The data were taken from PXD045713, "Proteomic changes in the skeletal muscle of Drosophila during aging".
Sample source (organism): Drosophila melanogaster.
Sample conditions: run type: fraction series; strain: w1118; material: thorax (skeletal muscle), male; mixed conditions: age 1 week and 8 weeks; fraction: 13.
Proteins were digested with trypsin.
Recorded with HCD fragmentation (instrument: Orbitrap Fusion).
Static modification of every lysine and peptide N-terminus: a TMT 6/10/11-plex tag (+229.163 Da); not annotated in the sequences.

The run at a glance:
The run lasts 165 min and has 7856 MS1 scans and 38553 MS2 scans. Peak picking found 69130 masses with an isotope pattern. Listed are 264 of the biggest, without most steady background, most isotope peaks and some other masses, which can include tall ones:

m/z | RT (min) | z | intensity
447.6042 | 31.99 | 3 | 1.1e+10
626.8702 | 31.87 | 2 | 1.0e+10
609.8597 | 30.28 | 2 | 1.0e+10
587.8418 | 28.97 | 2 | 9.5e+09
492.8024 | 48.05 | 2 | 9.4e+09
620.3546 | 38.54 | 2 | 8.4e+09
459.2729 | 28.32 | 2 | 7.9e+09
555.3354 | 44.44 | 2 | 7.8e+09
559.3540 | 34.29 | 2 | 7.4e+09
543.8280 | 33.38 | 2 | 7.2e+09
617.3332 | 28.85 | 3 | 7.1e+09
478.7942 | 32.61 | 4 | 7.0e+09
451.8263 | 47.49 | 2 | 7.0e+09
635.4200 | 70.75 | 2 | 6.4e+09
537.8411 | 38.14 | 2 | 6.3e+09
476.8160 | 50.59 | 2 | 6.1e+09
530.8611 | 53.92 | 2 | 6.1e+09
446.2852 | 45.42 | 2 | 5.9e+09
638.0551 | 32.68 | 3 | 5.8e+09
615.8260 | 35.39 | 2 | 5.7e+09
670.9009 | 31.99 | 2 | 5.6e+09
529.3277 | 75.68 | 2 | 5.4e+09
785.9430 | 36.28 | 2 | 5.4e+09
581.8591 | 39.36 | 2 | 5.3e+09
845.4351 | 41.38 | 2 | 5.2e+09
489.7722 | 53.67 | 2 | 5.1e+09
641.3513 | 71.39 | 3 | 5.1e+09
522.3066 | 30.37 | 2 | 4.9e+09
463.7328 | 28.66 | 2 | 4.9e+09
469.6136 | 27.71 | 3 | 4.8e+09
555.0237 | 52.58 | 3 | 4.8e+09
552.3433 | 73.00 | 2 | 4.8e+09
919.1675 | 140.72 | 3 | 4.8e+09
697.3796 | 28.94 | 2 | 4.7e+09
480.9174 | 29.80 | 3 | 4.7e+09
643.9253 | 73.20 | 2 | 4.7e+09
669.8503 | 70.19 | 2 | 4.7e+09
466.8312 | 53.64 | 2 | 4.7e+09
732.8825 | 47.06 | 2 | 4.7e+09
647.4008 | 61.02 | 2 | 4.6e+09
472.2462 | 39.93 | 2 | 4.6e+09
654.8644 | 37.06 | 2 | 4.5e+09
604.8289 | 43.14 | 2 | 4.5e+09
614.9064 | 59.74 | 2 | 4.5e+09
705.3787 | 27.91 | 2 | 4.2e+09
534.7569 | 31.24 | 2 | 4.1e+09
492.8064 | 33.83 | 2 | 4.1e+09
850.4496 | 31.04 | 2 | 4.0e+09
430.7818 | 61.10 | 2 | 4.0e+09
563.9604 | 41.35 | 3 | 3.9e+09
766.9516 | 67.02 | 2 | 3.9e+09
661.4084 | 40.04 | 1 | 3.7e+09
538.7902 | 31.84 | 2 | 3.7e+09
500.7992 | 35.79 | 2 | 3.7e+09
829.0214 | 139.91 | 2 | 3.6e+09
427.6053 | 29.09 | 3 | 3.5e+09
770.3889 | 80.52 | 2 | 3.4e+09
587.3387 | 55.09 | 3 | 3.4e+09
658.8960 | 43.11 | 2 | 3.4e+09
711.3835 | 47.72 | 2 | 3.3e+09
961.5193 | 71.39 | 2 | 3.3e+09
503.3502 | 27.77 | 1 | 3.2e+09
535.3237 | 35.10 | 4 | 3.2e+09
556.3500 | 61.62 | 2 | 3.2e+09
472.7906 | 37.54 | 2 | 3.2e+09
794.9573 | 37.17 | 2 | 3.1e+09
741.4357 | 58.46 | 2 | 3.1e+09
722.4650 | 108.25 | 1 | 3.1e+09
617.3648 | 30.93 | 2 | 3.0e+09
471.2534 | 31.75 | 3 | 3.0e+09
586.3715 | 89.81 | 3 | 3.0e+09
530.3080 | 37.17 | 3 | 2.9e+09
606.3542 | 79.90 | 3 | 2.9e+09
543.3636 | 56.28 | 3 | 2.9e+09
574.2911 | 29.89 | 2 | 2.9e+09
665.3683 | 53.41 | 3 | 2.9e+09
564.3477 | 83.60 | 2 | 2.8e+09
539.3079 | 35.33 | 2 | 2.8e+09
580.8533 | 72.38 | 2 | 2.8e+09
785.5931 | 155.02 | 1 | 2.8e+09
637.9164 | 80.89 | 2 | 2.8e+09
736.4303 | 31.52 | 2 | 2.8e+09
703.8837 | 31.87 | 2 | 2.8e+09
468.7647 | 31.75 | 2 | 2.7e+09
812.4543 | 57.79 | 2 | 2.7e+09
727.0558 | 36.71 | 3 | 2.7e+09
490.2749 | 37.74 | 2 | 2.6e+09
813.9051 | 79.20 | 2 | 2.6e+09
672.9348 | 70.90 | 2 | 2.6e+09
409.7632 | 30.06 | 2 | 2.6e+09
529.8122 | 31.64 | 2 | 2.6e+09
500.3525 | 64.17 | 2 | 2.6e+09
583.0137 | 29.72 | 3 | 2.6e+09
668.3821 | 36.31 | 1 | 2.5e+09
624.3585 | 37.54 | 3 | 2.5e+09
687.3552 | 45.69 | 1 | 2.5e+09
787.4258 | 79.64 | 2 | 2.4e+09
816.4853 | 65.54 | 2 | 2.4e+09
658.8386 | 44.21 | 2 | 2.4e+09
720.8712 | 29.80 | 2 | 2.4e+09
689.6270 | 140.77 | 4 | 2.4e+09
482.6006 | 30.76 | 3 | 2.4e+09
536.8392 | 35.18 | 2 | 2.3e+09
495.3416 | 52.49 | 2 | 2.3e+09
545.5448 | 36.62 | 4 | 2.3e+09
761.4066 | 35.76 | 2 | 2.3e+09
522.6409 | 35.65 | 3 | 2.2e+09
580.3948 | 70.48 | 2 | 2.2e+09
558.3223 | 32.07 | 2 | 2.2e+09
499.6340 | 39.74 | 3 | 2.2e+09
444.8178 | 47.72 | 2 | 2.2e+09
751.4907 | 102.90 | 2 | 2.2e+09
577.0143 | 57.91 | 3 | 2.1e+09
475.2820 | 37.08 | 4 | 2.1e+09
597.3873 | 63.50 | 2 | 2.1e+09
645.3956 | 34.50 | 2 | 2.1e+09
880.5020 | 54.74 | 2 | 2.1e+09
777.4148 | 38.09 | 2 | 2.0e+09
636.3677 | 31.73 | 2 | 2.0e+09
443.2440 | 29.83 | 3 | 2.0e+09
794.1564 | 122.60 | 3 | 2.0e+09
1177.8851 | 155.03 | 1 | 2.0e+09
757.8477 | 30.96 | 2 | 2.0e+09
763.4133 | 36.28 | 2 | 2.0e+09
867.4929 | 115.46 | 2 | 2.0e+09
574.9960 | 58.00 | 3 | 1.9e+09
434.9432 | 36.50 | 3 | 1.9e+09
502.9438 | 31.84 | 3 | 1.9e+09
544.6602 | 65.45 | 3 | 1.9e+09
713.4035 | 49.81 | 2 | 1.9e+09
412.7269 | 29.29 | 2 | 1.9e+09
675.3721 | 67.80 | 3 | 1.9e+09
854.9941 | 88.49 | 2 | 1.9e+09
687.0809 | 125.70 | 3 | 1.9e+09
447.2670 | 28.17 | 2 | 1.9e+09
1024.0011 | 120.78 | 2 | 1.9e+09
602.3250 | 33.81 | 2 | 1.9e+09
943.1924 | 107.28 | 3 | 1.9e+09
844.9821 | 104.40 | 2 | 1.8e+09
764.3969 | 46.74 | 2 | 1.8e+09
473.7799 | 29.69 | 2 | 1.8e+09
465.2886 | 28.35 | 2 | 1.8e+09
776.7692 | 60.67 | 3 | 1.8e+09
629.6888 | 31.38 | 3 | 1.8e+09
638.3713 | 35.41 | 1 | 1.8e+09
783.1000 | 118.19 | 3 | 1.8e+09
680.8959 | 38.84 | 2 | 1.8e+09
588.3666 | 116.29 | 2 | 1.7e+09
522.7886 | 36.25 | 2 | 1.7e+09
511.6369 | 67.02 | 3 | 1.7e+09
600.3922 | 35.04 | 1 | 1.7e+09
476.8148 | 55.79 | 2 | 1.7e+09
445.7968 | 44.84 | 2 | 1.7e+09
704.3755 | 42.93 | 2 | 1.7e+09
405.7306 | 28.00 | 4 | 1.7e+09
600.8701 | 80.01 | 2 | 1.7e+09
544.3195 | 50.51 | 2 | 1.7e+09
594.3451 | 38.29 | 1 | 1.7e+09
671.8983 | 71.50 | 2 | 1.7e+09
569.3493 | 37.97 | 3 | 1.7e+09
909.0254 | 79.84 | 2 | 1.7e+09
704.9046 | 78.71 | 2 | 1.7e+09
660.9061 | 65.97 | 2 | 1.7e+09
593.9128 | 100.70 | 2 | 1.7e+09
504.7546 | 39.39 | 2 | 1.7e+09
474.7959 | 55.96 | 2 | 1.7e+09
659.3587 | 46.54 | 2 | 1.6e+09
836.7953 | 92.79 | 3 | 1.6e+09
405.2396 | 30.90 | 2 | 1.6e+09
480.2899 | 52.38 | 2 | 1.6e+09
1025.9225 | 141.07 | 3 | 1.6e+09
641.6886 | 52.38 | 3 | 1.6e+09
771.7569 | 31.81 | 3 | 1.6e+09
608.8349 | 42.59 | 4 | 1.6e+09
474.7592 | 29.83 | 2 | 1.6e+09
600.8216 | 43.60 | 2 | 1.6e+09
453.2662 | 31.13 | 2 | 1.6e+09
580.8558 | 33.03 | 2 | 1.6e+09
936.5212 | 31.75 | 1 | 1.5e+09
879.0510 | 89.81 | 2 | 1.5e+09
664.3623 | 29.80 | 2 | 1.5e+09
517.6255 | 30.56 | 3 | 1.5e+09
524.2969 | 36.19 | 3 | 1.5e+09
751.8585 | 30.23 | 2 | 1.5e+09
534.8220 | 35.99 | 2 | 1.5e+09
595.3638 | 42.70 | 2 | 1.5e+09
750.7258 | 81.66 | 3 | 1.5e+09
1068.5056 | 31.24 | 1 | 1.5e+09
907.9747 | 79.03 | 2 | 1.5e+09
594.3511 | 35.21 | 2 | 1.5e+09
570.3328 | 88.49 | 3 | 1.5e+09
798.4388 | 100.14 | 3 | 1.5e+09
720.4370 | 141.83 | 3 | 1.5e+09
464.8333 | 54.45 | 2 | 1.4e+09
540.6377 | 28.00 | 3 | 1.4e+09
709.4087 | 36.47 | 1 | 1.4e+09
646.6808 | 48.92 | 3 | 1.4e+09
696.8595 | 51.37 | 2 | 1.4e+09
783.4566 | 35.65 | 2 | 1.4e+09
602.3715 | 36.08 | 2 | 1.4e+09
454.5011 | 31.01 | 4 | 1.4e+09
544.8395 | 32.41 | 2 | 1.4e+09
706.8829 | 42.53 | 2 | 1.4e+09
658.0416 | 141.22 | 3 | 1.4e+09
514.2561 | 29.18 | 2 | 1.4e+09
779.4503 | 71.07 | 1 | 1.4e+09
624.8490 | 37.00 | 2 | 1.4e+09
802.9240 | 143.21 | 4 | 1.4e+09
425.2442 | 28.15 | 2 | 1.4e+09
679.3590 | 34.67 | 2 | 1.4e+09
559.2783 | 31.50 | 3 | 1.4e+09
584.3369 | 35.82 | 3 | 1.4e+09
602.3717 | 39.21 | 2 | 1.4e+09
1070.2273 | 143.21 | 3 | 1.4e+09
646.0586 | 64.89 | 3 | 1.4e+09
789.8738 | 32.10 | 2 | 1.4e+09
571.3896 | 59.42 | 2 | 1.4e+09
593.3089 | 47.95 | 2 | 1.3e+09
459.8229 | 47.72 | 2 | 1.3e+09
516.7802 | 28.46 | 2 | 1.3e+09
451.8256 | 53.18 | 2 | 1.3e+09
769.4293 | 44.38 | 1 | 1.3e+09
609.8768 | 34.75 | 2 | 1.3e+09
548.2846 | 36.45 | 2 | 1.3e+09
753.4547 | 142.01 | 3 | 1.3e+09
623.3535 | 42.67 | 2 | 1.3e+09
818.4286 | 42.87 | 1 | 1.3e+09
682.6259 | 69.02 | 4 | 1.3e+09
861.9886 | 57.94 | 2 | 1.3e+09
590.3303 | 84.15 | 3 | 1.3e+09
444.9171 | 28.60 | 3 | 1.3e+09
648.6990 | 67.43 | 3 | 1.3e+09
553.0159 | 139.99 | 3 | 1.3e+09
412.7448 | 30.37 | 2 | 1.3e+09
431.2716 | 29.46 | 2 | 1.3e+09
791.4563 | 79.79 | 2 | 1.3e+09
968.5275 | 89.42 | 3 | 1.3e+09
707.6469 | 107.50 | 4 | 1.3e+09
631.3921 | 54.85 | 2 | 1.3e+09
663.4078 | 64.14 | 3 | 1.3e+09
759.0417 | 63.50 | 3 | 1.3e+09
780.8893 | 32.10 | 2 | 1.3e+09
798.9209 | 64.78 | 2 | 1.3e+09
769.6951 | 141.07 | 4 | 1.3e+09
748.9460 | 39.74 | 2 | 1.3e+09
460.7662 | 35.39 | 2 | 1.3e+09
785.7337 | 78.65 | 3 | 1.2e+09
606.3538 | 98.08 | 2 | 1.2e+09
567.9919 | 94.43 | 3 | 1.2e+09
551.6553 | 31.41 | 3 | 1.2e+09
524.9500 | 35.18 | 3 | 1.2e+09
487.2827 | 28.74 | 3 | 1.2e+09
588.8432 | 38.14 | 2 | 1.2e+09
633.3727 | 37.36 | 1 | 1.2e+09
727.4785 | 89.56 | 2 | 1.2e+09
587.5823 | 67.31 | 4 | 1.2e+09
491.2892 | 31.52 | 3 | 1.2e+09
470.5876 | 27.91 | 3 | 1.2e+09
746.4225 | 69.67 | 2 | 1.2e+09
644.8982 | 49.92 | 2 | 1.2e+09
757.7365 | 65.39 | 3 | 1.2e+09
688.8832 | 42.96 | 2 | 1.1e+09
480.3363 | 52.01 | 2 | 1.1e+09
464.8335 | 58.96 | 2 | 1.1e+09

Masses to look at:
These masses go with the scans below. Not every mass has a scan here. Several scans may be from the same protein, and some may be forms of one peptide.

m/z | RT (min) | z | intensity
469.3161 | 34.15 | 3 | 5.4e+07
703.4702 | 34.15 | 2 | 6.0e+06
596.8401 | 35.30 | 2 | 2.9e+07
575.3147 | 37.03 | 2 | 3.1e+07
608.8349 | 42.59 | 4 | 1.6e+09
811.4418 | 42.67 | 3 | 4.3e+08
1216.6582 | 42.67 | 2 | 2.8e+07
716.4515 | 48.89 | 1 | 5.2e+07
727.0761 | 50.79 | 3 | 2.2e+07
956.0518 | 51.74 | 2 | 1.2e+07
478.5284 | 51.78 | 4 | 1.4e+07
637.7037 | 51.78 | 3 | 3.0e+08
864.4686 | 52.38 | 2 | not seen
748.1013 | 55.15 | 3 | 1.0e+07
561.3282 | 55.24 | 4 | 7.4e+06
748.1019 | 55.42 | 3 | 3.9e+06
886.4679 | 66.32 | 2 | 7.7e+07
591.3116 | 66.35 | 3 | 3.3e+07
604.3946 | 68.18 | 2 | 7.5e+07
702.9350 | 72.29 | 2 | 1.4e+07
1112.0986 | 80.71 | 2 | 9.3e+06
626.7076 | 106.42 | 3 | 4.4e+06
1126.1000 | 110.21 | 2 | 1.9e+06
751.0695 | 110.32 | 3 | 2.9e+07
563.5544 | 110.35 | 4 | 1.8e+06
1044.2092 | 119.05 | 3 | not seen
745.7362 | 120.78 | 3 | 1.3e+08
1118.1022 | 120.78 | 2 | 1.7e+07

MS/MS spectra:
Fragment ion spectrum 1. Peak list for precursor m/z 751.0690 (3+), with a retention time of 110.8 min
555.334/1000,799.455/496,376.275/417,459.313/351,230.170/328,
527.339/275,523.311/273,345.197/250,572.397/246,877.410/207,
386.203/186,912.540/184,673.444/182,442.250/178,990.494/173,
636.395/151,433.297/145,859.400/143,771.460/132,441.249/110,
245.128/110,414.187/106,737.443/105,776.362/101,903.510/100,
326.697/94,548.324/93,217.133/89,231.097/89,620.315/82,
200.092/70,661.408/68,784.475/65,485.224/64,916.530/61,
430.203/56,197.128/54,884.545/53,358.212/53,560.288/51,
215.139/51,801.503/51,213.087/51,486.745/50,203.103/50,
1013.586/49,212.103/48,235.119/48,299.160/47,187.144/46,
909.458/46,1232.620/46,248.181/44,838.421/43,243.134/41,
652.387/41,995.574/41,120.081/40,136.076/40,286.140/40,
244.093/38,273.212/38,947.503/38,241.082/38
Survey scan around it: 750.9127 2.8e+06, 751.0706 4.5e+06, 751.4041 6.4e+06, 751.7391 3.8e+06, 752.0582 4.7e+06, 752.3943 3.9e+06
Matched peaks:
- 376.28: y1
- 523.31: y2
- 636.40: y3
- 737.44: y4
- 345.20: b1
- 442.25: b2
- 555.33: b3
- 652.39: b4
- 799.46: b5
- 912.54: b6
- 1013.59: b7
- 459.31: y2-CH4SO
- 572.40: y3-CH4SO
- 673.44: y4-CH4SO
- 801.50: y5-CH4SO
- 916.53: y6-CH4SO
- 995.57: b7-H2O
- 527.34: a3
- 771.46: a5
- 884.55: a6
- 187.14: internal LT-CO
- 197.13: internal LT-H2O
- 203.10: internal TE-CO
- 213.09: internal TE-H2O
- 215.14: internal LT
- 217.13: internal PF-CO
- 231.10: internal TE
- 244.09: internal DQ
- 245.13: internal PF
- 358.21: internal IPF
- 120.08: Imm-F
- 230.17: whole tag
Putative peptide: DPIPFLTEEDQTLM[Oxidation]K (confident, 99%)
Source protein: Dipeptidyl peptidase 3 (DppIII, Q9VHR8)

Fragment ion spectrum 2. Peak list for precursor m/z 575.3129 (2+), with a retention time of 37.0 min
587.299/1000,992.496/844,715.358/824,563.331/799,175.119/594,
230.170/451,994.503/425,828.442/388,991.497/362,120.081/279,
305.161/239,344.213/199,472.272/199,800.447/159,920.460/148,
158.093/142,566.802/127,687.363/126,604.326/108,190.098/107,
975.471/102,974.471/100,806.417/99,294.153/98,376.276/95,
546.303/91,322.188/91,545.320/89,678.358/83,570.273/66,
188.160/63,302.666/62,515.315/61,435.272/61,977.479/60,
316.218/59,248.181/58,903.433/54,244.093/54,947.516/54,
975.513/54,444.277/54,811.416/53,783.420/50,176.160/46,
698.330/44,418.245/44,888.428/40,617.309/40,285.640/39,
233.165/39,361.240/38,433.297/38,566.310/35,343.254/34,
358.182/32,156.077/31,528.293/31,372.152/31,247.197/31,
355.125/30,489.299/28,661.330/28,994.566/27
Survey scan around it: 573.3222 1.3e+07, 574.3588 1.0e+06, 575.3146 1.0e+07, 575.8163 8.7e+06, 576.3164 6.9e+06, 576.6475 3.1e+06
Matched peaks:
- 175.12: y1
- 322.19: y2
- 435.27: y3
- 563.33: y4
- 678.36: y5
- 806.42: y6
- 344.21: b1
- 472.27: b2
- 587.30: b3
- 715.36: b4
- 828.44: b5
- 975.51: b6
- 158.09: y1-NH3
- 305.16: y2-NH3
- 418.25: y3-NH3
- 545.32: y4-H2O
- 546.30: y4-NH3
- 661.33: y5-NH3
- 570.27: b3-NH3
- 698.33: b4-NH3
- 811.42: b5-NH3
- 316.22: a1
- 444.28: a2
- 687.36: a4
- 800.45: a5
- 947.52: a6
- 566.31: p-H2O²⁺
- 566.80: p-NH3²⁺
- 244.09: internal QD
- 372.15: internal QDQ
- 120.08: Imm-F
- 230.17: whole tag
Putative peptide: NQDQLFR (confident, 99%)
Source protein: Dihydroorotate dehydrogenase (quinone), mitochondrial (Dhod, P32748)

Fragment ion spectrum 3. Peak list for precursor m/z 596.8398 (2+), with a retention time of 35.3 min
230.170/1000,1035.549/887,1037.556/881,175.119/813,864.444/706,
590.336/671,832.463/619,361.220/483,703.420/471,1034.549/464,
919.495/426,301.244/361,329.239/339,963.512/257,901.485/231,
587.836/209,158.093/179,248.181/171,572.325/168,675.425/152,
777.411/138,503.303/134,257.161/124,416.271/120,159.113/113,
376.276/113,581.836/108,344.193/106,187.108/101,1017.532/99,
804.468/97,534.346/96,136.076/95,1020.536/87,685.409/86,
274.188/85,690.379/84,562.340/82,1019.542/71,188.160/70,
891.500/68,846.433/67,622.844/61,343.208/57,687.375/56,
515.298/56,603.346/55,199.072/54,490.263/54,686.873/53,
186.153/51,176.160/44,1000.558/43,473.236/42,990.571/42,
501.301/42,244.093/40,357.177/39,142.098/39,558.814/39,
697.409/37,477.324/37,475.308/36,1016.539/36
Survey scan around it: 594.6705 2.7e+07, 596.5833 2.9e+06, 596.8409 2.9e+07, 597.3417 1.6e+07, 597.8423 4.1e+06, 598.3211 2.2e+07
Matched peaks:
- 175.12: y1
- 274.19: y2
- 361.22: y3
- 490.26: y4
- 603.35: y5
- 690.38: y6
- 777.41: y7
- 864.44: y8
- 329.24: b1
- 416.27: b2
- 503.30: b3
- 590.34: b4
- 703.42: b5
- 832.46: b6
- 919.50: b7
- 158.09: y1-NH3
- 257.16: y2-NH3
- 343.21: y3-H2O
- 344.19: y3-NH3
- 473.24: y4-NH3
- 846.43: y8-H2O
- 572.33: b4-H2O
- 685.41: b5-H2O
- 901.49: b7-H2O
- 1000.56: b8-H2O
- 301.24: a1
- 475.31: a3
- 562.34: a4
- 675.43: a5
- 804.47: a6
- 891.50: a7
- 587.84: p-H2O²⁺
- 159.11: internal SV-CO
- 187.11: internal SV
- 230.17: whole tag
Putative peptide: VSSSIESVR (confident, 99%)
Source protein: Uncharacterized protein, isoform I (CG31038, A0ACA5YM07)

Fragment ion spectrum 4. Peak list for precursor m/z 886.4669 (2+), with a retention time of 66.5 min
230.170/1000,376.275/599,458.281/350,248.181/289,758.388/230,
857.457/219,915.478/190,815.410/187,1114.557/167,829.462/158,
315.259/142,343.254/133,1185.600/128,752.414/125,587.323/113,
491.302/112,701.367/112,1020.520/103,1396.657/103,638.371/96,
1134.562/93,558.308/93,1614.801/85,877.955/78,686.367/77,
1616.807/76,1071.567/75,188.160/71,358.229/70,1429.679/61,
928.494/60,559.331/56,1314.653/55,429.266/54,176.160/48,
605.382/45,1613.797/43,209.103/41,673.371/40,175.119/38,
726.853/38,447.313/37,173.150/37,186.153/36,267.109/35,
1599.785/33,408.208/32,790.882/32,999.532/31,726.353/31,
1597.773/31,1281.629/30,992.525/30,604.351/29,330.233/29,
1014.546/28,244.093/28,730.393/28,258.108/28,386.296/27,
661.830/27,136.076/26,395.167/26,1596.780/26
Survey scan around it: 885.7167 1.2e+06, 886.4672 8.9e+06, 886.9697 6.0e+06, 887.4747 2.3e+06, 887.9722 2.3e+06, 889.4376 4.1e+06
Matched peaks:
- 376.28: y1
- 491.30: y2
- 638.37: y3
- 752.41: y4
- 915.48: y5
- 1014.55: y6
- 1071.57: y7
- 1185.60: y8
- 1314.65: y9
- 1429.68: y10
- 343.25: b1
- 458.28: b2
- 587.32: b3
- 701.37: b4
- 758.39: b5
- 857.46: b6
- 1020.52: b7
- 1134.56: b8
- 1281.63: b9
- 1396.66: b10
- 315.26: a1
- 559.33: a3
- 673.37: a4
- 730.39: a5
- 829.46: a6
- 992.53: a7
- 877.96: p-NH3²⁺
- 244.09: internal EN
- 136.08: Imm-Y
- 230.17: whole tag
Putative peptide: IDENGVYNFDK (confident, 99%)
Source protein: Dipeptidyl peptidase 3 (DppIII, Q9VHR8)

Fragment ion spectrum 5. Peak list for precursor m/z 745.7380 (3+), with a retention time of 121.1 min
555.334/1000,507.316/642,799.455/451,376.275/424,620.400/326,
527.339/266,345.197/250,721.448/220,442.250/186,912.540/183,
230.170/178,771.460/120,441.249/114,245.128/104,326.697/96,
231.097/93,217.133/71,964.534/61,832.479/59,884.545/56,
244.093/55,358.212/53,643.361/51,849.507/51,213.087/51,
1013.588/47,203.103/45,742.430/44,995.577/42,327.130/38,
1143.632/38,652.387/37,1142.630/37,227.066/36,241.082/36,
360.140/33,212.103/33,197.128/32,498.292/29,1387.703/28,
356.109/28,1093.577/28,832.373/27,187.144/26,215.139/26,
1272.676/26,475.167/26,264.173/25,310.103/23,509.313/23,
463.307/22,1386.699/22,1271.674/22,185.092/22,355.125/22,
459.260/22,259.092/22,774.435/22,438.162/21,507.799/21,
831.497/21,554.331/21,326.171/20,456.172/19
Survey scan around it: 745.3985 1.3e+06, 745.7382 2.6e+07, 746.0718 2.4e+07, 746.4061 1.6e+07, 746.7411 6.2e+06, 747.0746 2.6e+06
Relative to scan 1, this peptide measures about 15.99 Da lighter. Recurring here: scan 1's b1, b2, b3, b4, b5, b6, b7 and y1. Shifted by that mass: that scan's y2 to 507.32, y3 to 620.40, y4 to 721.45.
Matched peaks:
- 376.28: y1
- 507.32: y2
- 620.40: y3
- 721.45: y4
- 849.51: y5
- 964.53: y6
- 1093.58: y7
- 345.20: b1
- 442.25: b2
- 555.33: b3
- 652.39: b4
- 799.46: b5
- 912.54: b6
- 1013.59: b7
- 1142.63: b8
- 1271.67: b9
- 1386.70: b10
- 831.50: y5-H2O
- 832.48: y5-NH3
- 995.58: b7-H2O
- 527.34: a3
- 771.46: a5
- 884.55: a6
- 187.14: internal LT-CO
- 197.13: internal LT-H2O
- 203.10: internal TE-CO
- 213.09: internal TE-H2O
- 215.14: internal LT
- 217.13: internal PF-CO
- 231.10: internal TE
- 241.08: internal EE-H2O
- 244.09: internal DQ
- 245.13: internal PF
- 259.09: internal EE
- 358.21: internal IPF
- 360.14: internal TEE
- 459.26: internal PFLT
- 475.17: internal TEED
- 230.17: whole tag
- 1143.63: b8 M+1
- 1272.68: b9 M+1
- 1387.70: b10 M+1
Putative peptide: DPIPFLTEEDQTLMK (confident, 99%)
Source protein: Dipeptidyl peptidase 3 (DppIII, Q9VHR8)

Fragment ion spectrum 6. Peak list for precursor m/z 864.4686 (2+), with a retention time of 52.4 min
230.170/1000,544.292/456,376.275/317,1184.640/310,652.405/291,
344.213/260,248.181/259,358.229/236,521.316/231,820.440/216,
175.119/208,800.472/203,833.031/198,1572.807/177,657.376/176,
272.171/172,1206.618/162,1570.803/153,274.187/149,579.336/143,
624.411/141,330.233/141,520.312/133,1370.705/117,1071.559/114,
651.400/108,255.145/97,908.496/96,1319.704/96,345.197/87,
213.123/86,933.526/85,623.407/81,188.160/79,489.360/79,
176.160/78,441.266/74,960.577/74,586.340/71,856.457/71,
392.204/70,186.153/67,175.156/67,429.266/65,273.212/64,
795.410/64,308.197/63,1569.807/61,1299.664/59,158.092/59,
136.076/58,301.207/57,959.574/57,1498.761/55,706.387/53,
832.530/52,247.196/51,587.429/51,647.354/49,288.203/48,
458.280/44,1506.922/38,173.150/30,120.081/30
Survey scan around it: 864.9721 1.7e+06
Matched peaks:
- 175.12: y1
- 272.17: y2
- 579.34: y5
- 795.41: y7
- 908.50: y8
- 1071.56: y9
- 1184.64: y10
- 1299.66: y11
- 1370.71: y12
- 358.23: b1
- 429.27: b2
- 544.29: b3
- 657.38: b4
- 820.44: b5
- 933.53: b6
- 1206.62: b9
- 1319.70: b10
- 158.09: y1-NH3
- 255.15: y2-NH3
- 392.20: y3-NH3
- 330.23: a1
- 136.08: Imm-Y
- 230.17: whole tag
Putative peptide: QADIYLSEGLHPR (confident, 99%)
Source protein: Chaperonin containing TCP1 subunit 6 (CCT6, Q9VXQ5)

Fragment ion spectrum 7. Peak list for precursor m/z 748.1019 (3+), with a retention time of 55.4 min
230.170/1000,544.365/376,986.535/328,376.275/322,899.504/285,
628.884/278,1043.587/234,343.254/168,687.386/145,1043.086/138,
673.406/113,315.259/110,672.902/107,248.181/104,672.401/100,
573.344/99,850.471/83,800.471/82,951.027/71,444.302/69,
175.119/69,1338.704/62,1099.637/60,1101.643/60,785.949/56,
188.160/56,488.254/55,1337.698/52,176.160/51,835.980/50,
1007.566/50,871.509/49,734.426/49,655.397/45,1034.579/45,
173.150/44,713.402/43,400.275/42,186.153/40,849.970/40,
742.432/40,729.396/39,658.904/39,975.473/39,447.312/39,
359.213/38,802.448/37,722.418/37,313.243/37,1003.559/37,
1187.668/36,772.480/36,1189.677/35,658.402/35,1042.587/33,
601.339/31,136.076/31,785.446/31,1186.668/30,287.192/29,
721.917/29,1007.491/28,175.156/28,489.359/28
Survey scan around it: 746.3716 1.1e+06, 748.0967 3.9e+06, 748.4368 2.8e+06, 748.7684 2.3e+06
Matched peaks:
- 376.28: y1
- 447.31: y2
- 544.37: y3
- 673.41: y4
- 802.45: y5
- 899.50: y6
- 628.88: y7²⁺
- 721.92: y9²⁺
- 343.25: b1
- 444.30: b2
- 573.34: b3
- 687.39: b4
- 800.47: b5
- 871.51: b6
- 986.54: b7
- 672.40: b8²⁺
- 785.45: b10²⁺
- 849.97: b11²⁺
- 655.40: y4-H2O
- 713.40: y9-NH3²⁺
- 315.26: a1
- 772.48: a5
- 742.43: p-NH3³⁺
- 230.17: whole tag
- 672.90: b8²⁺ M+1
- 722.42: y9²⁺ M+1
- 785.95: b10²⁺ M+1
Putative peptide: LTENLADKPEEPAK (confident, 99%)
Source protein: RE40914p (Dmel\CG7071, Q8SXS0)

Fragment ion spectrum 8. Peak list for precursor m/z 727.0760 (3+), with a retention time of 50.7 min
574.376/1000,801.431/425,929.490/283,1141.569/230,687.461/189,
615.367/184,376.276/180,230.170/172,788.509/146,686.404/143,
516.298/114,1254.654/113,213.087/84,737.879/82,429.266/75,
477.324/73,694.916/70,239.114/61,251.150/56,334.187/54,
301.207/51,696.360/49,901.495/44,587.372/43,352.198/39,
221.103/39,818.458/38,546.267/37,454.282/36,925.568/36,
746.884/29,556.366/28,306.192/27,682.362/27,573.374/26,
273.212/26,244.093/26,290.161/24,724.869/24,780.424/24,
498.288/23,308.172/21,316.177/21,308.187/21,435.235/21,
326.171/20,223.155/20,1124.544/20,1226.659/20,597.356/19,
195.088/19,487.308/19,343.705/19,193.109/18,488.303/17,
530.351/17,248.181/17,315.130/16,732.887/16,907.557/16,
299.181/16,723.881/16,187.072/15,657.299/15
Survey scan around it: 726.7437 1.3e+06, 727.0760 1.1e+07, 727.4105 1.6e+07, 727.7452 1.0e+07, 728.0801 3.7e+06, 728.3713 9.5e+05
Matched peaks:
- 376.28: y1
- 477.32: y2
- 574.38: y3
- 687.46: y4
- 788.51: y5
- 925.57: y6
- 301.21: b1
- 429.27: b2
- 516.30: b3
- 615.37: b4
- 686.40: b5
- 801.43: b6
- 929.49: b7
- 1141.57: b9
- 1254.65: b10
- 696.36: b11²⁺
- 746.88: b12²⁺
- 556.37: y3-H2O
- 907.56: y6-H2O
- 454.28: y6-H2O²⁺
- 498.29: b3-H2O
- 597.36: b4-H2O
- 1124.54: b9-NH3
- 737.88: b12-H2O²⁺
- 273.21: a1
- 488.30: a3
- 587.37: a4
- 901.50: a7
- 1226.66: a10
- 187.07: internal AD
- 213.09: internal PD
- 221.10: internal HT-H2O
- 223.16: internal LH-CO
- 239.11: internal HT
- 244.09: internal DQ
- 251.15: internal LH
- 315.13: internal ADQ
- 326.17: internal PDL
- 334.19: internal LHT-H2O
- 352.20: internal LHT
- 230.17: whole tag
Putative peptide: AQSVADQPDLHTIPTK (confident, 99%)
Source protein: LD44824p (vlc, Q7K1T1)

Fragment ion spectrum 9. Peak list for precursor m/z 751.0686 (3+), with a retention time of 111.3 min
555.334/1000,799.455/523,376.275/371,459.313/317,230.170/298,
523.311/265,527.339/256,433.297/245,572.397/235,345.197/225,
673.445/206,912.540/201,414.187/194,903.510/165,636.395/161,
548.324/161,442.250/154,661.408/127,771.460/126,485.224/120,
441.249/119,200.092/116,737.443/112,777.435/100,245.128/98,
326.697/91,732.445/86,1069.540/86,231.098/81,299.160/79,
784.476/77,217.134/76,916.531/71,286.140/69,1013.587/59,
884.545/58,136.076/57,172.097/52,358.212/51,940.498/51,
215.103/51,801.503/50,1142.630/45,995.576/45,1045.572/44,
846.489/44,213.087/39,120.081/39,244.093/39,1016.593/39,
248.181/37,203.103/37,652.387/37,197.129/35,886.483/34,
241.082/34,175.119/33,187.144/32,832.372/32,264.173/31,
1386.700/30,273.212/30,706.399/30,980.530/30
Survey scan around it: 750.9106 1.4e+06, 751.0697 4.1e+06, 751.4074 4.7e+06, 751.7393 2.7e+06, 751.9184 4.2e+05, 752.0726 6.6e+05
Same precursor as scan 1. Shared peaks include scan 1's b4, b5, b6, b7, y1, y2, y3 and y4.
Matched peaks:
- 376.28: y1
- 523.31: y2
- 636.40: y3
- 737.44: y4
- 980.53: y6
- 345.20: b1
- 442.25: b2
- 555.33: b3
- 652.39: b4
- 799.46: b5
- 912.54: b6
- 1013.59: b7
- 1142.63: b8
- 1386.70: b10
- 459.31: y2-CH4SO
- 572.40: y3-CH4SO
- 673.45: y4-CH4SO
- 801.50: y5-CH4SO
- 916.53: y6-CH4SO
- 1045.57: y7-CH4SO
- 995.58: b7-H2O
- 527.34: a3
- 771.46: a5
- 884.55: a6
- 203.10: internal TE-CO
- 213.09: internal TE-H2O
- 217.13: internal PF-CO
- 231.10: internal TE
- 244.09: internal DQ
- 245.13: internal PF
- 358.21: internal IPF
- 120.08: Imm-F
- 230.17: whole tag
Putative peptide: DPIPFLTEEDQTLM[Oxidation]K (confident, 99%)
Source protein: Dipeptidyl peptidase 3 (DppIII, Q9VHR8)

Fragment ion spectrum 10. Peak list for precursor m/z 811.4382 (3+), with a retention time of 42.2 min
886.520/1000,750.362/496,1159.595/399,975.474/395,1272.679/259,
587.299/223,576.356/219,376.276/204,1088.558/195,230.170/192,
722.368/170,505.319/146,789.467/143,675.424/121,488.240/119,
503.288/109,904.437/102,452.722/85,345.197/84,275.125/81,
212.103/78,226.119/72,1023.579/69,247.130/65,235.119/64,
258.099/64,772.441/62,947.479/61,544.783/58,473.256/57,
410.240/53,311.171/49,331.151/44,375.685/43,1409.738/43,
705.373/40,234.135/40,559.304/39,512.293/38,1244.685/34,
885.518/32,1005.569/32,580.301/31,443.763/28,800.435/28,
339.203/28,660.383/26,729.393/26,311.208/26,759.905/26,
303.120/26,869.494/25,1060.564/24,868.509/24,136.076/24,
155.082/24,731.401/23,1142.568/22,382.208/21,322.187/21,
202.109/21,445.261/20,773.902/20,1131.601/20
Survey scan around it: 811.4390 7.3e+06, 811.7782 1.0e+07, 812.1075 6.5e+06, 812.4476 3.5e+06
Matched peaks:
- 376.28: y1
- 505.32: y2
- 576.36: y3
- 675.42: y4
- 789.47: y5
- 886.52: y6
- 443.76: y6²⁺
- 1023.58: y7
- 512.29: y7²⁺
- 345.20: b1
- 473.26: b2
- 587.30: b3
- 750.36: b4
- 904.44: b6
- 975.47: b7
- 1088.56: b8
- 1159.60: b9
- 1272.68: b10
- 1409.74: b11
- 705.37: b11²⁺
- 773.90: b12²⁺
- 772.44: y5-NH3
- 868.51: y6-H2O
- 869.49: y6-NH3
- 1005.57: y7-H2O
- 503.29: y7-H2O²⁺
- 1142.57: b9-NH3
- 445.26: a2
- 559.30: a3
- 722.37: a4
- 947.48: a7
- 1060.56: a8
- 1131.60: a9
- 1244.69: a10
- 155.08: internal PG
- 212.10: internal PN
- 226.12: internal PGA
- 235.12: internal HP
- 247.13: internal HH-CO
- 275.13: internal HH
- 311.17: internal PNV
- 322.19: internal AIH
- 339.20: internal PGAI
- 382.21: internal PNVA
- 410.24: internal PGAIA
- 136.08: Imm-Y
- 230.17: whole tag
Putative peptide: DQNYPGAIAIHHPNVAEK (confident, 99%)
Source protein: Protease 1 (P15636, Achromobacter lyticus), a common contaminant

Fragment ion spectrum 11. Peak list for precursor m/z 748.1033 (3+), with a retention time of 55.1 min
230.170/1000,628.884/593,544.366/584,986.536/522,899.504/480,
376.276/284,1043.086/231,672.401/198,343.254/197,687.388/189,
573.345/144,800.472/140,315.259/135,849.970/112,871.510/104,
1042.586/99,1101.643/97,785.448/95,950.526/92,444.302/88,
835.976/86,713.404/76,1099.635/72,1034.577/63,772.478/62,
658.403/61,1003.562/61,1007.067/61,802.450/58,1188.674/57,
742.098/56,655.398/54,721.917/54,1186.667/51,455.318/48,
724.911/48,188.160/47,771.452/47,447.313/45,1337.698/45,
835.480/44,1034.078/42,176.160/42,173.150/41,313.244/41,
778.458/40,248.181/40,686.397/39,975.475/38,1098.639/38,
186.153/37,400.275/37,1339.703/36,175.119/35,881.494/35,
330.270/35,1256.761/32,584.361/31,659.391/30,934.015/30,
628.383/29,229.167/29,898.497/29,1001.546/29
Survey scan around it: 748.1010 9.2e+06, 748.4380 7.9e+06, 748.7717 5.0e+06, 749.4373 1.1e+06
The same precursor as scan 7 and at about the same time. Shared peaks include scan 7's b11²⁺, y1, y2, y3, y5, y6, y7²⁺ and y9²⁺.
Matched peaks:
- 376.28: y1
- 447.31: y2
- 544.37: y3
- 802.45: y5
- 899.50: y6
- 1256.76: y7
- 628.88: y7²⁺
- 686.40: y8²⁺
- 721.92: y9²⁺
- 778.46: y10²⁺
- 835.48: y11²⁺
- 950.53: y13²⁺
- 343.25: b1
- 444.30: b2
- 573.35: b3
- 687.39: b4
- 800.47: b5
- 871.51: b6
- 986.54: b7
- 672.40: b8²⁺
- 785.45: b10²⁺
- 849.97: b11²⁺
- 898.50: b12²⁺
- 934.02: b13²⁺
- 655.40: y4-H2O
- 881.49: y6-H2O
- 713.40: y9-NH3²⁺
- 315.26: a1
- 659.39: a4
- 772.48: a5
- 742.10: p-H2O³⁺
- 455.32: internal KP
- 584.36: internal KPE
- 230.17: whole tag
- 835.98: y11²⁺ M+1
Putative peptide: LTENLADKPEEPAK (confident, 99%)
Source protein: RE40914p (Dmel\CG7071, Q8SXS0)

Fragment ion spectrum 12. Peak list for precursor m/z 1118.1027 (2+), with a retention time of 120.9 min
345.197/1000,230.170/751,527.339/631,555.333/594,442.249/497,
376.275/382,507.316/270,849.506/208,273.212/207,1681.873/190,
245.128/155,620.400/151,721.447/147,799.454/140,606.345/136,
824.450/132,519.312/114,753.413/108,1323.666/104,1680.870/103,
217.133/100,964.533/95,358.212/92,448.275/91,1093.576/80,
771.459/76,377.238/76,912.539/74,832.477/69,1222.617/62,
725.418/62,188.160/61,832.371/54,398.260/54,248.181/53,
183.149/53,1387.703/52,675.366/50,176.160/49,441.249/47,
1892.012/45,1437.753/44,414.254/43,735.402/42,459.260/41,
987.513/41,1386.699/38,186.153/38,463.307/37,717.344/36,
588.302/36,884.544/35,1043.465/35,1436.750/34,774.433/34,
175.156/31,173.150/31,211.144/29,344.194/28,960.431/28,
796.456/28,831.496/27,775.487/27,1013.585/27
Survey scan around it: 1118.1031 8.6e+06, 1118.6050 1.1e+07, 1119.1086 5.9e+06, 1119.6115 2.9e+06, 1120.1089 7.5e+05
The same neutral mass as scan 5, at another charge and at about the same time. Recurring here: scan 5's b10, y1, y2, y3, y4, y5, y6 and y7.
Matched peaks:
- 376.28: y1
- 507.32: y2
- 620.40: y3
- 721.45: y4
- 849.51: y5
- 964.53: y6
- 1093.58: y7
- 1222.62: y8
- 1323.67: y9
- 1436.75: y10
- 1680.87: y12
- 345.20: b1
- 442.25: b2
- 555.33: b3
- 799.45: b5
- 912.54: b6
- 1013.59: b7
- 1386.70: b10
- 831.50: y5-H2O
- 832.48: y5-NH3
- 414.25: a2
- 527.34: a3
- 771.46: a5
- 884.54: a6
- 183.15: internal PI-CO
- 211.14: internal PI
- 217.13: internal PF-CO
- 245.13: internal PF
- 358.21: internal IPF
- 459.26: internal PFLT
- 588.30: internal PFLTE
- 717.34: internal PFLTEE
- 230.17: whole tag
- 1387.70: b10 M+1
- 1437.75: y10 M+1
- 1681.87: y12 M+1
Putative peptide: DPIPFLTEEDQTLMK (confident, 99%)
Source protein: Dipeptidyl peptidase 3 (DppIII, Q9VHR8)

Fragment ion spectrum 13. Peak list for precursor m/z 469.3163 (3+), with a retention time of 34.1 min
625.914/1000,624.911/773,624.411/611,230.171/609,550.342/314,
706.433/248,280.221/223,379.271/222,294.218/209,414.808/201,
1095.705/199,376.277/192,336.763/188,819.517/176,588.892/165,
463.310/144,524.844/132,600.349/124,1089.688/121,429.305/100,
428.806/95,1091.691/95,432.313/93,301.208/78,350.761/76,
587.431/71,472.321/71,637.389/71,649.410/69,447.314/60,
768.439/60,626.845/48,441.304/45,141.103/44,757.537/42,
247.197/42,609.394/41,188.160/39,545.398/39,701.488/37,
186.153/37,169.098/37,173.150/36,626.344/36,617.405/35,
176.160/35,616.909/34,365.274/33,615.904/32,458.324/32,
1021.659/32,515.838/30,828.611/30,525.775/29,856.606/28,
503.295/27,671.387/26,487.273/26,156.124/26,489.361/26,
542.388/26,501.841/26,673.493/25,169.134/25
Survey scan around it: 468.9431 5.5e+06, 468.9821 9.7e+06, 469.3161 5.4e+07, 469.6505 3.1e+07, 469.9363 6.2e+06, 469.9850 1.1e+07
Matched peaks:
- 376.28: y1
- 463.31: y2
- 550.34: y3
- 649.41: y4
- 706.43: y5
- 819.52: y6
- 587.43: b1
- 294.22: b1²⁺
- 350.76: b2²⁺
- 757.54: b3
- 379.27: b3²⁺
- 856.61: b4
- 428.81: b4²⁺
- 472.32: b5²⁺
- 515.84: b6²⁺
- 828.61: a4
- 230.17: whole tag
- 429.31: b4²⁺ M+1
Putative peptide: KIGVSSK (confident, 99%)
Source protein: Histone H1 (His1, P02255)
Likely co-fragmented peptide: APAPAPAPVQTR (3+, m/z 468.94): y4 503.30, y5 600.35, b5 637.39, y6 671.39, y7 768.44

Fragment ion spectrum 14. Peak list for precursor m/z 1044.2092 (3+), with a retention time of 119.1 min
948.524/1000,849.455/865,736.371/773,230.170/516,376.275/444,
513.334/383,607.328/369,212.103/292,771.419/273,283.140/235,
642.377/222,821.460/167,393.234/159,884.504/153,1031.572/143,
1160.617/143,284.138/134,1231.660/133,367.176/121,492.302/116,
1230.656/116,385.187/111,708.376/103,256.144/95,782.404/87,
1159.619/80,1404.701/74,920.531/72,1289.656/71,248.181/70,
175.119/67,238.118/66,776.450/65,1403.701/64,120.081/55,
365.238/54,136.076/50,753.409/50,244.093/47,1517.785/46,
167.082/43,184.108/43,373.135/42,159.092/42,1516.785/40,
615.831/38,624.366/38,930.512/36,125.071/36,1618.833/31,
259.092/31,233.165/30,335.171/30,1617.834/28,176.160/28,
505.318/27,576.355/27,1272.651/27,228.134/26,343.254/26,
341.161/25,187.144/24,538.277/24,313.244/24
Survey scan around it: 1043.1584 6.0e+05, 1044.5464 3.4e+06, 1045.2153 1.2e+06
Matched peaks:
- 376.28: y1
- 513.33: y2
- 642.38: y3
- 771.42: y4
- 884.50: y5
- 1031.57: y6
- 1160.62: y7
- 1289.66: y8
- 1403.70: y9
- 1516.79: y10
- 1617.83: y11
- 393.23: b1
- 492.30: b2
- 607.33: b3
- 736.37: b4
- 849.46: b5
- 948.52: b6
- 1159.62: b8
- 1230.66: b9
- 624.37: y3-H2O
- 753.41: y4-H2O
- 930.51: b6-H2O
- 365.24: a1
- 708.38: a4
- 821.46: a5
- 920.53: a6
- 184.11: internal PN-CO
- 212.10: internal PN
- 228.13: internal LN
- 244.09: internal NE
- 256.14: internal PW-CO
- 259.09: internal EE
- 283.14: internal PNA
- 284.14: internal PW
- 367.18: internal PWT-H2O
- 373.14: internal NEE
- 385.19: internal PWT
- 120.08: Imm-F
- 136.08: Imm-Y
- 159.09: Imm-W
- 230.17: whole tag
- 1231.66: b9 M+1
- 1404.70: y9 M+1
- 1517.79: y10 M+1
- 1618.83: y11 M+1
Putative peptide: YVDEIVPNAPWTLNEEFIEEHK (confident, 99%)
Source protein: choline-phosphate cytidylyltransferase (Pcyt2, Q9W0D9)

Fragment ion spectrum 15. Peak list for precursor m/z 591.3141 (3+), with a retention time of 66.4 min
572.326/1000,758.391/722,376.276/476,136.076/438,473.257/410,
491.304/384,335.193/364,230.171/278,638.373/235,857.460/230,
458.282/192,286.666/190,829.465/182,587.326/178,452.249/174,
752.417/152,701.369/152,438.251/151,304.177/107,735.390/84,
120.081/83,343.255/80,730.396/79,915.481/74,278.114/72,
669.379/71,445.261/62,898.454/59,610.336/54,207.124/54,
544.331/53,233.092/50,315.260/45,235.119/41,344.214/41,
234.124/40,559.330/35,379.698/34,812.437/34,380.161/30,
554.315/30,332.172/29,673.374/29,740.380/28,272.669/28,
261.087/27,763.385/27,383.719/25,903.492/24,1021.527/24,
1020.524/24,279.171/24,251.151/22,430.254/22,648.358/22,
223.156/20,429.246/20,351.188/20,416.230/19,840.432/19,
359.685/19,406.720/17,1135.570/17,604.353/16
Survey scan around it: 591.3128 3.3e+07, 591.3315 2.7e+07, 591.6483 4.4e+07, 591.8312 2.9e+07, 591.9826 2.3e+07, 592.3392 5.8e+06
Same neutral mass as scan 4, in a different charge state and at about the same time. Shared peaks include scan 4's b5, b6, b7, y1, y2, y3, y4 and y5.
Matched peaks:
- 376.28: y1
- 491.30: y2
- 638.37: y3
- 752.42: y4
- 915.48: y5
- 343.26: b1
- 458.28: b2
- 587.33: b3
- 701.37: b4
- 758.39: b5
- 857.46: b6
- 1020.52: b7
- 735.39: y4-NH3
- 898.45: y5-NH3
- 740.38: b5-H2O
- 840.43: b6-NH3
- 315.26: a1
- 559.33: a3
- 673.37: a4
- 730.40: a5
- 829.47: a6
- 278.11: internal YN
- 120.08: Imm-F
- 136.08: Imm-Y
- 230.17: whole tag
- 1021.53: b7 M+1
Putative peptide: IDENGVYNFDK (confident, 99%)
Source protein: Dipeptidyl peptidase 3 (DppIII, Q9VHR8)

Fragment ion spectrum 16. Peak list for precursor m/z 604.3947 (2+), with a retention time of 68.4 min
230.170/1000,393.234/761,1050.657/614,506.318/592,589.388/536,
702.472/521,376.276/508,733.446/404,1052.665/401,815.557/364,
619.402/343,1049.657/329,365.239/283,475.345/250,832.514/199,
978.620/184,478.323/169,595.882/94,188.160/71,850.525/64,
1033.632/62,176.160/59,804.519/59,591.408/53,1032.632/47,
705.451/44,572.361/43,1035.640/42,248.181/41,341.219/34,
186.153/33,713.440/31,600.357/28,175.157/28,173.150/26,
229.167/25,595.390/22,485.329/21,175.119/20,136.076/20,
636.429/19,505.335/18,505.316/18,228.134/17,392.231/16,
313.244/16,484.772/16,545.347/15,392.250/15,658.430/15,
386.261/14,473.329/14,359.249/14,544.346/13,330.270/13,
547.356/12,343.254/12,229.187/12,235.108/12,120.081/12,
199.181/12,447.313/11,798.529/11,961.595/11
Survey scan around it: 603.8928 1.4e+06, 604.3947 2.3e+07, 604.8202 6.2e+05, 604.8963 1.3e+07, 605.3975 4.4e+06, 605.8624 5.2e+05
Matched peaks:
- 376.28: y1
- 475.35: y2
- 702.47: y5
- 343.25: b1
- 506.32: b2
- 733.45: b5
- 832.51: b6
- 359.25: y1-NH3
- 478.32: a2
- 705.45: a5
- 804.52: a6
- 595.39: p-H2O²⁺
- 595.88: p-NH3²⁺
- 228.13: internal AVG
- 136.08: Imm-Y
- 230.17: whole tag
Putative peptide: IYAVGVK (possible, 55%)
Source protein: Protein mahjong (mahj, Q9W2F2), if the peptide is right

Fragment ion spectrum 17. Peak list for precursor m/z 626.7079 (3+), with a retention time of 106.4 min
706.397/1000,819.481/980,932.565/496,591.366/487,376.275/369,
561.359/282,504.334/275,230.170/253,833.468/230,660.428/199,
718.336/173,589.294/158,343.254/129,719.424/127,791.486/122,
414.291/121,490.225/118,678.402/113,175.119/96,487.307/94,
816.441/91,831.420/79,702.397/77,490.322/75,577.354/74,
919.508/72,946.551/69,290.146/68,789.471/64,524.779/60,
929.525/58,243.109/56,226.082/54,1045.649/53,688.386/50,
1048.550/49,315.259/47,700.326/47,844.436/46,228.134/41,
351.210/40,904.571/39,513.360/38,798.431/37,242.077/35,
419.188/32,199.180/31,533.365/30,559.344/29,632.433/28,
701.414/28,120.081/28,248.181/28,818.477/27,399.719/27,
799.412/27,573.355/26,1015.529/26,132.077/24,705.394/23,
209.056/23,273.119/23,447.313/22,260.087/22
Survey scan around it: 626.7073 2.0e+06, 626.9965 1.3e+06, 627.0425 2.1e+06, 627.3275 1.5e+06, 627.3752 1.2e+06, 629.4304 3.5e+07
Matched peaks:
- 376.28: y1
- 504.33: y2
- 591.37: y3
- 719.42: y4
- 833.47: y5
- 946.55: y6
- 343.25: b1
- 490.32: b2
- 577.35: b3
- 706.40: b4
- 819.48: b5
- 932.57: b6
- 1045.65: b7
- 487.31: y2-NH3
- 573.36: y3-H2O
- 701.41: y4-H2O
- 702.40: y4-NH3
- 351.21: y4-H2O²⁺
- 816.44: y5-NH3
- 929.53: y6-NH3
- 559.34: b3-H2O
- 688.39: b4-H2O
- 315.26: a1
- 678.40: a4
- 791.49: a5
- 904.57: a6
- 228.13: internal IN
- 243.11: internal NQ
- 120.08: Imm-F
- 230.17: whole tag
Putative peptide: LFSEIIINQSQK (confident, 99%)
Source protein: Uncharacterized protein, isoform I (CG31038, A0ACA5YM07)

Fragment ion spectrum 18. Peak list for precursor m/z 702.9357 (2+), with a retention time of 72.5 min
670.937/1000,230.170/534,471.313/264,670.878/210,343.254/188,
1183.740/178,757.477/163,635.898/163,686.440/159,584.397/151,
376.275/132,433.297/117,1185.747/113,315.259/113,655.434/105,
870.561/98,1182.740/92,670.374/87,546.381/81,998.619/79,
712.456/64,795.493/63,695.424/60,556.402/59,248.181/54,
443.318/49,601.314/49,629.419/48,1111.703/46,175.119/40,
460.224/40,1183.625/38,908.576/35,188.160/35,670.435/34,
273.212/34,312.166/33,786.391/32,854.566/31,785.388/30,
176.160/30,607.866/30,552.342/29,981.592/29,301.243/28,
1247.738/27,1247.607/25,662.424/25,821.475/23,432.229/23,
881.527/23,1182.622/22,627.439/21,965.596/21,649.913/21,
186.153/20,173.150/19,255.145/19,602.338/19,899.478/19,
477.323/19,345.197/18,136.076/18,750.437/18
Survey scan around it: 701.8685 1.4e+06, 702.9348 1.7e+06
Matched peaks:
- 376.28: y1
- 433.30: y2
- 546.38: y3
- 750.44: y5
- 821.48: y6
- 343.25: b1
- 471.31: b2
- 584.40: b3
- 655.43: b4
- 712.46: b5
- 629.42: y4-CH4SO
- 686.44: y5-CH4SO
- 757.48: y6-CH4SO
- 870.56: y7-CH4SO
- 998.62: y8-CH4SO
- 695.42: b5-NH3
- 795.49: b6-CH4SO
- 908.58: b7-CH4SO
- 965.60: b8-CH4SO
- 315.26: a1
- 443.32: a2
- 556.40: a3
- 627.44: a4
- 670.94: p-CH4SO²⁺
- 230.17: whole tag
Putative peptide: LQLAGM[Oxidation]LGK (confident, 99%)
Source protein: MICOS complex subunit Mic60 (Mitofilin, P91928)

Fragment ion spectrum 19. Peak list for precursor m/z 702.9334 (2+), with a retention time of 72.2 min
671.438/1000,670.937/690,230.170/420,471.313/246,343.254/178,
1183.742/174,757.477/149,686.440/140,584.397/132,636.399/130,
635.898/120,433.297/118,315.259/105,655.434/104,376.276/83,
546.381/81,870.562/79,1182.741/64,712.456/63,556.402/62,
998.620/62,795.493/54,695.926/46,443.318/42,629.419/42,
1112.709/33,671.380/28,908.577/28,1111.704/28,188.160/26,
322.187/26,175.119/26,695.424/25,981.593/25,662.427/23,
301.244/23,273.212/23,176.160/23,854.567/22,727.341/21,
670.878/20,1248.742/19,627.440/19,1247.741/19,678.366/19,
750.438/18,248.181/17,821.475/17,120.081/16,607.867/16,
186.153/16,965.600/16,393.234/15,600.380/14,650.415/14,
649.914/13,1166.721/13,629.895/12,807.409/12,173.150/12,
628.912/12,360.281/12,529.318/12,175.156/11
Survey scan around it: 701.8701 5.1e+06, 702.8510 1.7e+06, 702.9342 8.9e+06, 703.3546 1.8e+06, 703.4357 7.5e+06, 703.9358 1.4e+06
Same precursor as scan 18 and at about the same time. Shared peaks include that scan's b3, b4, b5, y1, y2, y3, y5 and y6.
Matched peaks:
- 376.28: y1
- 433.30: y2
- 546.38: y3
- 750.44: y5
- 821.48: y6
- 343.25: b1
- 471.31: b2
- 584.40: b3
- 655.43: b4
- 712.46: b5
- 629.42: y4-CH4SO
- 686.44: y5-CH4SO
- 757.48: y6-CH4SO
- 870.56: y7-CH4SO
- 998.62: y8-CH4SO
- 695.42: b5-NH3
- 795.49: b6-CH4SO
- 908.58: b7-CH4SO
- 965.60: b8-CH4SO
- 315.26: a1
- 443.32: a2
- 556.40: a3
- 627.44: a4
- 670.94: p-CH4SO²⁺
- 230.17: whole tag
- 671.44: p-CH4SO²⁺ M+1
Putative peptide: LQLAGM[Oxidation]LGK (confident, 99%)
Source protein: MICOS complex subunit Mic60 (Mitofilin, P91928)

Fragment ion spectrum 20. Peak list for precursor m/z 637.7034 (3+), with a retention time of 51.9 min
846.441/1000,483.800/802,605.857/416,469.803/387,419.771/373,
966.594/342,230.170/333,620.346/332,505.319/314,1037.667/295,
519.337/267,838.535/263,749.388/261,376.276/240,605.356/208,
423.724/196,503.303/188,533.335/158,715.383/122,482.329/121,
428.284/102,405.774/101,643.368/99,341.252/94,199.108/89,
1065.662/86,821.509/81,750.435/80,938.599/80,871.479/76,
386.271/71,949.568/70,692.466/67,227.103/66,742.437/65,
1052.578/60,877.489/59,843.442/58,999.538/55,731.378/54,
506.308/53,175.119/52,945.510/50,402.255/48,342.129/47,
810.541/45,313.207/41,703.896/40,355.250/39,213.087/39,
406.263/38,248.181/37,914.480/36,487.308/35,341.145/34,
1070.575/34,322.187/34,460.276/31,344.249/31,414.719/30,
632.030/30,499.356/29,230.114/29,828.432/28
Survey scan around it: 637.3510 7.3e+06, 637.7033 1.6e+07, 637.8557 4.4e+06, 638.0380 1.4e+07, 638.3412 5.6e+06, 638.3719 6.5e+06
Matched peaks:
- 376.28: y1
- 505.32: y2
- 620.35: y3
- 749.39: y4
- 846.44: y5
- 423.72: y5²⁺
- 945.51: y6
- 386.27: b1
- 499.36: b2
- 355.25: b4²⁺
- 838.54: b5
- 419.77: b5²⁺
- 966.59: b6
- 483.80: b6²⁺
- 1065.66: b7
- 533.34: b7²⁺
- 703.90: b10²⁺
- 487.31: y2-H2O
- 731.38: y4-H2O
- 828.43: y5-H2O
- 414.72: y5-H2O²⁺
- 482.33: b2-NH3
- 692.47: b4-NH3
- 821.51: b5-NH3
- 949.57: b6-NH3
- 810.54: a5
- 938.60: a6
- 1037.67: a7
- 632.03: p-NH3³⁺
- 199.11: internal PE-CO
- 227.10: internal PE
- 342.13: internal PED
- 230.17: whole tag
Putative peptide: RIPLEQVPEDEK (confident, 99%)
Source protein: 1-Acylglycerol-3-phosphate O-acyltransferase 3, isoform E (Agpat3, D5AEK7)

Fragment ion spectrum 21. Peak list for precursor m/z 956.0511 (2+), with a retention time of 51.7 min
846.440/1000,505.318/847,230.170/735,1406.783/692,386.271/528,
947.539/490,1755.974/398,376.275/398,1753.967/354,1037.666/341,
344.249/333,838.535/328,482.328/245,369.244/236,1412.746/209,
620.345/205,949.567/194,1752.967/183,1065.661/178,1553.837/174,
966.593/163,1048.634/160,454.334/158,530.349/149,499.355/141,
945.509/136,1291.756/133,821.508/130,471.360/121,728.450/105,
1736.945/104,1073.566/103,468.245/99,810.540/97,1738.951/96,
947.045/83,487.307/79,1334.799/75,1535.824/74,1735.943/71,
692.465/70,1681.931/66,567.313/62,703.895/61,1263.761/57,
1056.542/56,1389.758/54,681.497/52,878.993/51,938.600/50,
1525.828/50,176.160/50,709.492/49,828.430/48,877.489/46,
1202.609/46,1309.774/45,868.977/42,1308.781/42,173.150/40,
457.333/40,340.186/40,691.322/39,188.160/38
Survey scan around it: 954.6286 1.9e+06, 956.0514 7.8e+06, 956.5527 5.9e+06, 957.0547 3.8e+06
Same neutral mass as scan 20, at another charge and at about the same time. Recurring here: scan 20's b6, b7, b10²⁺, y1, y2, y3, y5 and y6.
Matched peaks:
- 376.28: y1
- 505.32: y2
- 620.35: y3
- 846.44: y5
- 945.51: y6
- 1073.57: y7
- 1202.61: y8
- 1412.75: y10
- 1525.83: y11
- 386.27: b1
- 499.36: b2
- 709.49: b4
- 838.54: b5
- 966.59: b6
- 1065.66: b7
- 1291.76: b9
- 1406.78: b10
- 703.90: b10²⁺
- 1535.82: b11
- 487.31: y2-H2O
- 828.43: y5-H2O
- 1056.54: y7-NH3
- 482.33: b2-NH3
- 692.47: b4-NH3
- 821.51: b5-NH3
- 949.57: b6-NH3
- 1048.63: b7-NH3
- 1389.76: b10-NH3
- 471.36: a2
- 681.50: a4
- 810.54: a5
- 938.60: a6
- 1037.67: a7
- 1263.76: a9
- 947.05: p-H2O²⁺
- 947.54: p-NH3²⁺
- 340.19: internal PLE
- 468.25: internal PLEQ
- 567.31: internal PLEQV
- 230.17: whole tag
Putative peptide: RIPLEQVPEDEK (confident, 99%)
Source protein: 1-Acylglycerol-3-phosphate O-acyltransferase 3, isoform E (Agpat3, D5AEK7)

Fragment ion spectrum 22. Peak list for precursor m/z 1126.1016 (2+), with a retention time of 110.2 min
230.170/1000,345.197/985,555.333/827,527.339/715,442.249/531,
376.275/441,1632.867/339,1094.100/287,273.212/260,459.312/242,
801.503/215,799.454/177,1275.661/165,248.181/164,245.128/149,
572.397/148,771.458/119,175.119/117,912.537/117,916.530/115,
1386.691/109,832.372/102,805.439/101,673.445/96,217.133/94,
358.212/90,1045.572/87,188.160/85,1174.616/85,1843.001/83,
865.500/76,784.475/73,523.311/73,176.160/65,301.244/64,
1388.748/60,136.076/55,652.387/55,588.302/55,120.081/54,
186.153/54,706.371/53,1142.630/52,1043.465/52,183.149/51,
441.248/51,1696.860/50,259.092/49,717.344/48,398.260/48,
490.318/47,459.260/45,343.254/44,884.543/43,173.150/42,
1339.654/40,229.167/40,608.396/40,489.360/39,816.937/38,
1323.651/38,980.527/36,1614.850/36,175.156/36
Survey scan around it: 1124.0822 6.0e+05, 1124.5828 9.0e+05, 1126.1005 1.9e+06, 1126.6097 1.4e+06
The same neutral mass as scan 1, in a different charge state. Recurring here: that scan's b1, b2, b3, b4, b5, b6, y1 and y2.
Matched peaks:
- 376.28: y1
- 523.31: y2
- 865.50: y5
- 980.53: y6
- 1339.65: y9
- 1696.86: y12
- 345.20: b1
- 442.25: b2
- 555.33: b3
- 652.39: b4
- 799.45: b5
- 912.54: b6
- 1142.63: b8
- 1386.69: b10
- 459.31: y2-CH4SO
- 572.40: y3-CH4SO
- 673.45: y4-CH4SO
- 801.50: y5-CH4SO
- 916.53: y6-CH4SO
- 1045.57: y7-CH4SO
- 1174.62: y8-CH4SO
- 1275.66: y9-CH4SO
- 1388.75: y10-CH4SO
- 1632.87: y12-CH4SO
- 1843.00: y14-CH4SO
- 527.34: a3
- 771.46: a5
- 884.54: a6
- 1094.10: p-CH4SO²⁺
- 217.13: internal PF-CO
- 245.13: internal PF
- 259.09: internal EE
- 358.21: internal IPF
- 459.26: internal PFLT
- 588.30: internal PFLTE
- 717.34: internal PFLTEE
- 120.08: Imm-F
- 230.17: whole tag
Putative peptide: DPIPFLTEEDQTLM[Oxidation]K (confident, 99%)
Source protein: Dipeptidyl peptidase 3 (DppIII, Q9VHR8)

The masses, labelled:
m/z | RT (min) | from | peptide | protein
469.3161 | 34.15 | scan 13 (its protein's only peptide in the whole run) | KIGVSSK | His1 (rests on one peptide)
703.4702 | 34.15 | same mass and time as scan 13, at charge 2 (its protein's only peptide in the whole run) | KIGVSSK | His1 (rests on one peptide)
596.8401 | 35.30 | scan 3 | VSSSIESVR | Uncharacterized protein, isoform I (A0ACA5YM07)
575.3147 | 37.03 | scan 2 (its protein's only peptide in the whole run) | NQDQLFR | Dhod (rests on one peptide)
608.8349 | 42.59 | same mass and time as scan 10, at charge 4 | DQNYPGAIAIHHPNVAEK | Protease 1 (P15636) of Achromobacter lyticus, a contaminant
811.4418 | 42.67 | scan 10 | DQNYPGAIAIHHPNVAEK | Protease 1 (P15636) of Achromobacter lyticus, a contaminant
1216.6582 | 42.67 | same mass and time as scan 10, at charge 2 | DQNYPGAIAIHHPNVAEK | Protease 1 (P15636) of Achromobacter lyticus, a contaminant
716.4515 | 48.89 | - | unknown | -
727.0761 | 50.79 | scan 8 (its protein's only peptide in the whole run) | AQSVADQPDLHTIPTK | vlc (rests on one peptide)
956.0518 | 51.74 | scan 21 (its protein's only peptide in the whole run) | RIPLEQVPEDEK | Agpat3 (rests on one peptide)
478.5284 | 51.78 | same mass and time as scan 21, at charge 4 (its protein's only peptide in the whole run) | RIPLEQVPEDEK | Agpat3 (rests on one peptide)
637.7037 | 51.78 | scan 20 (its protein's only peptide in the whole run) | RIPLEQVPEDEK | Agpat3 (rests on one peptide)
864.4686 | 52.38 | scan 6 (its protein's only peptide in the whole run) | QADIYLSEGLHPR | CCT6 (rests on one peptide)
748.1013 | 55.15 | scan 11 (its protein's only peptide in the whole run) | LTENLADKPEEPAK | RE40914p (Q8SXS0) (rests on one peptide)
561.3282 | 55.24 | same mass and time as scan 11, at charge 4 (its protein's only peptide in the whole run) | LTENLADKPEEPAK | RE40914p (Q8SXS0) (rests on one peptide)
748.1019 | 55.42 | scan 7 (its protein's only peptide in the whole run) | LTENLADKPEEPAK | RE40914p (Q8SXS0) (rests on one peptide)
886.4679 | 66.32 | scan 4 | IDENGVYNFDK | DppIII
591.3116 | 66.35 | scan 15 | IDENGVYNFDK | DppIII
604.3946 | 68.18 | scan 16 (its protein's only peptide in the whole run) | IYAVGVK (uncertain) | mahj, if the peptide is right (rests on one peptide)
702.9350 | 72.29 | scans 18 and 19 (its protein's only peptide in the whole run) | LQLAGM[Oxidation]LGK | Mitofilin (rests on one peptide)
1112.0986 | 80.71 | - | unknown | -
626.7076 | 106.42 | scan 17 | LFSEIIINQSQK | Uncharacterized protein, isoform I (A0ACA5YM07)
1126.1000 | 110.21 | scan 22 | DPIPFLTEEDQTLM[Oxidation]K | DppIII
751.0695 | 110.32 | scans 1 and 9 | DPIPFLTEEDQTLM[Oxidation]K | DppIII
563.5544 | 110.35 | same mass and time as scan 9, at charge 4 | DPIPFLTEEDQTLM[Oxidation]K | DppIII
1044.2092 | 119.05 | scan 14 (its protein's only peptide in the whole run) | YVDEIVPNAPWTLNEEFIEEHK | Pcyt2 (rests on one peptide)
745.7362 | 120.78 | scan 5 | DPIPFLTEEDQTLMK | DppIII
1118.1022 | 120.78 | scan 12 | DPIPFLTEEDQTLMK | DppIII

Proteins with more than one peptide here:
- Scans 1, 4, 5, 9, 12, 15 and 22: 2 peptides of Dipeptidyl peptidase 3 (DppIII, Q9VHR8). These scans cover residues 478-492 and 519-529 of its 786 residues.
- Scans 3 and 17: 2 peptides of Uncharacterized protein, isoform I (CG31038, A0ACA5YM07). These scans cover residues 233-244 and 651-659 of its 787 residues.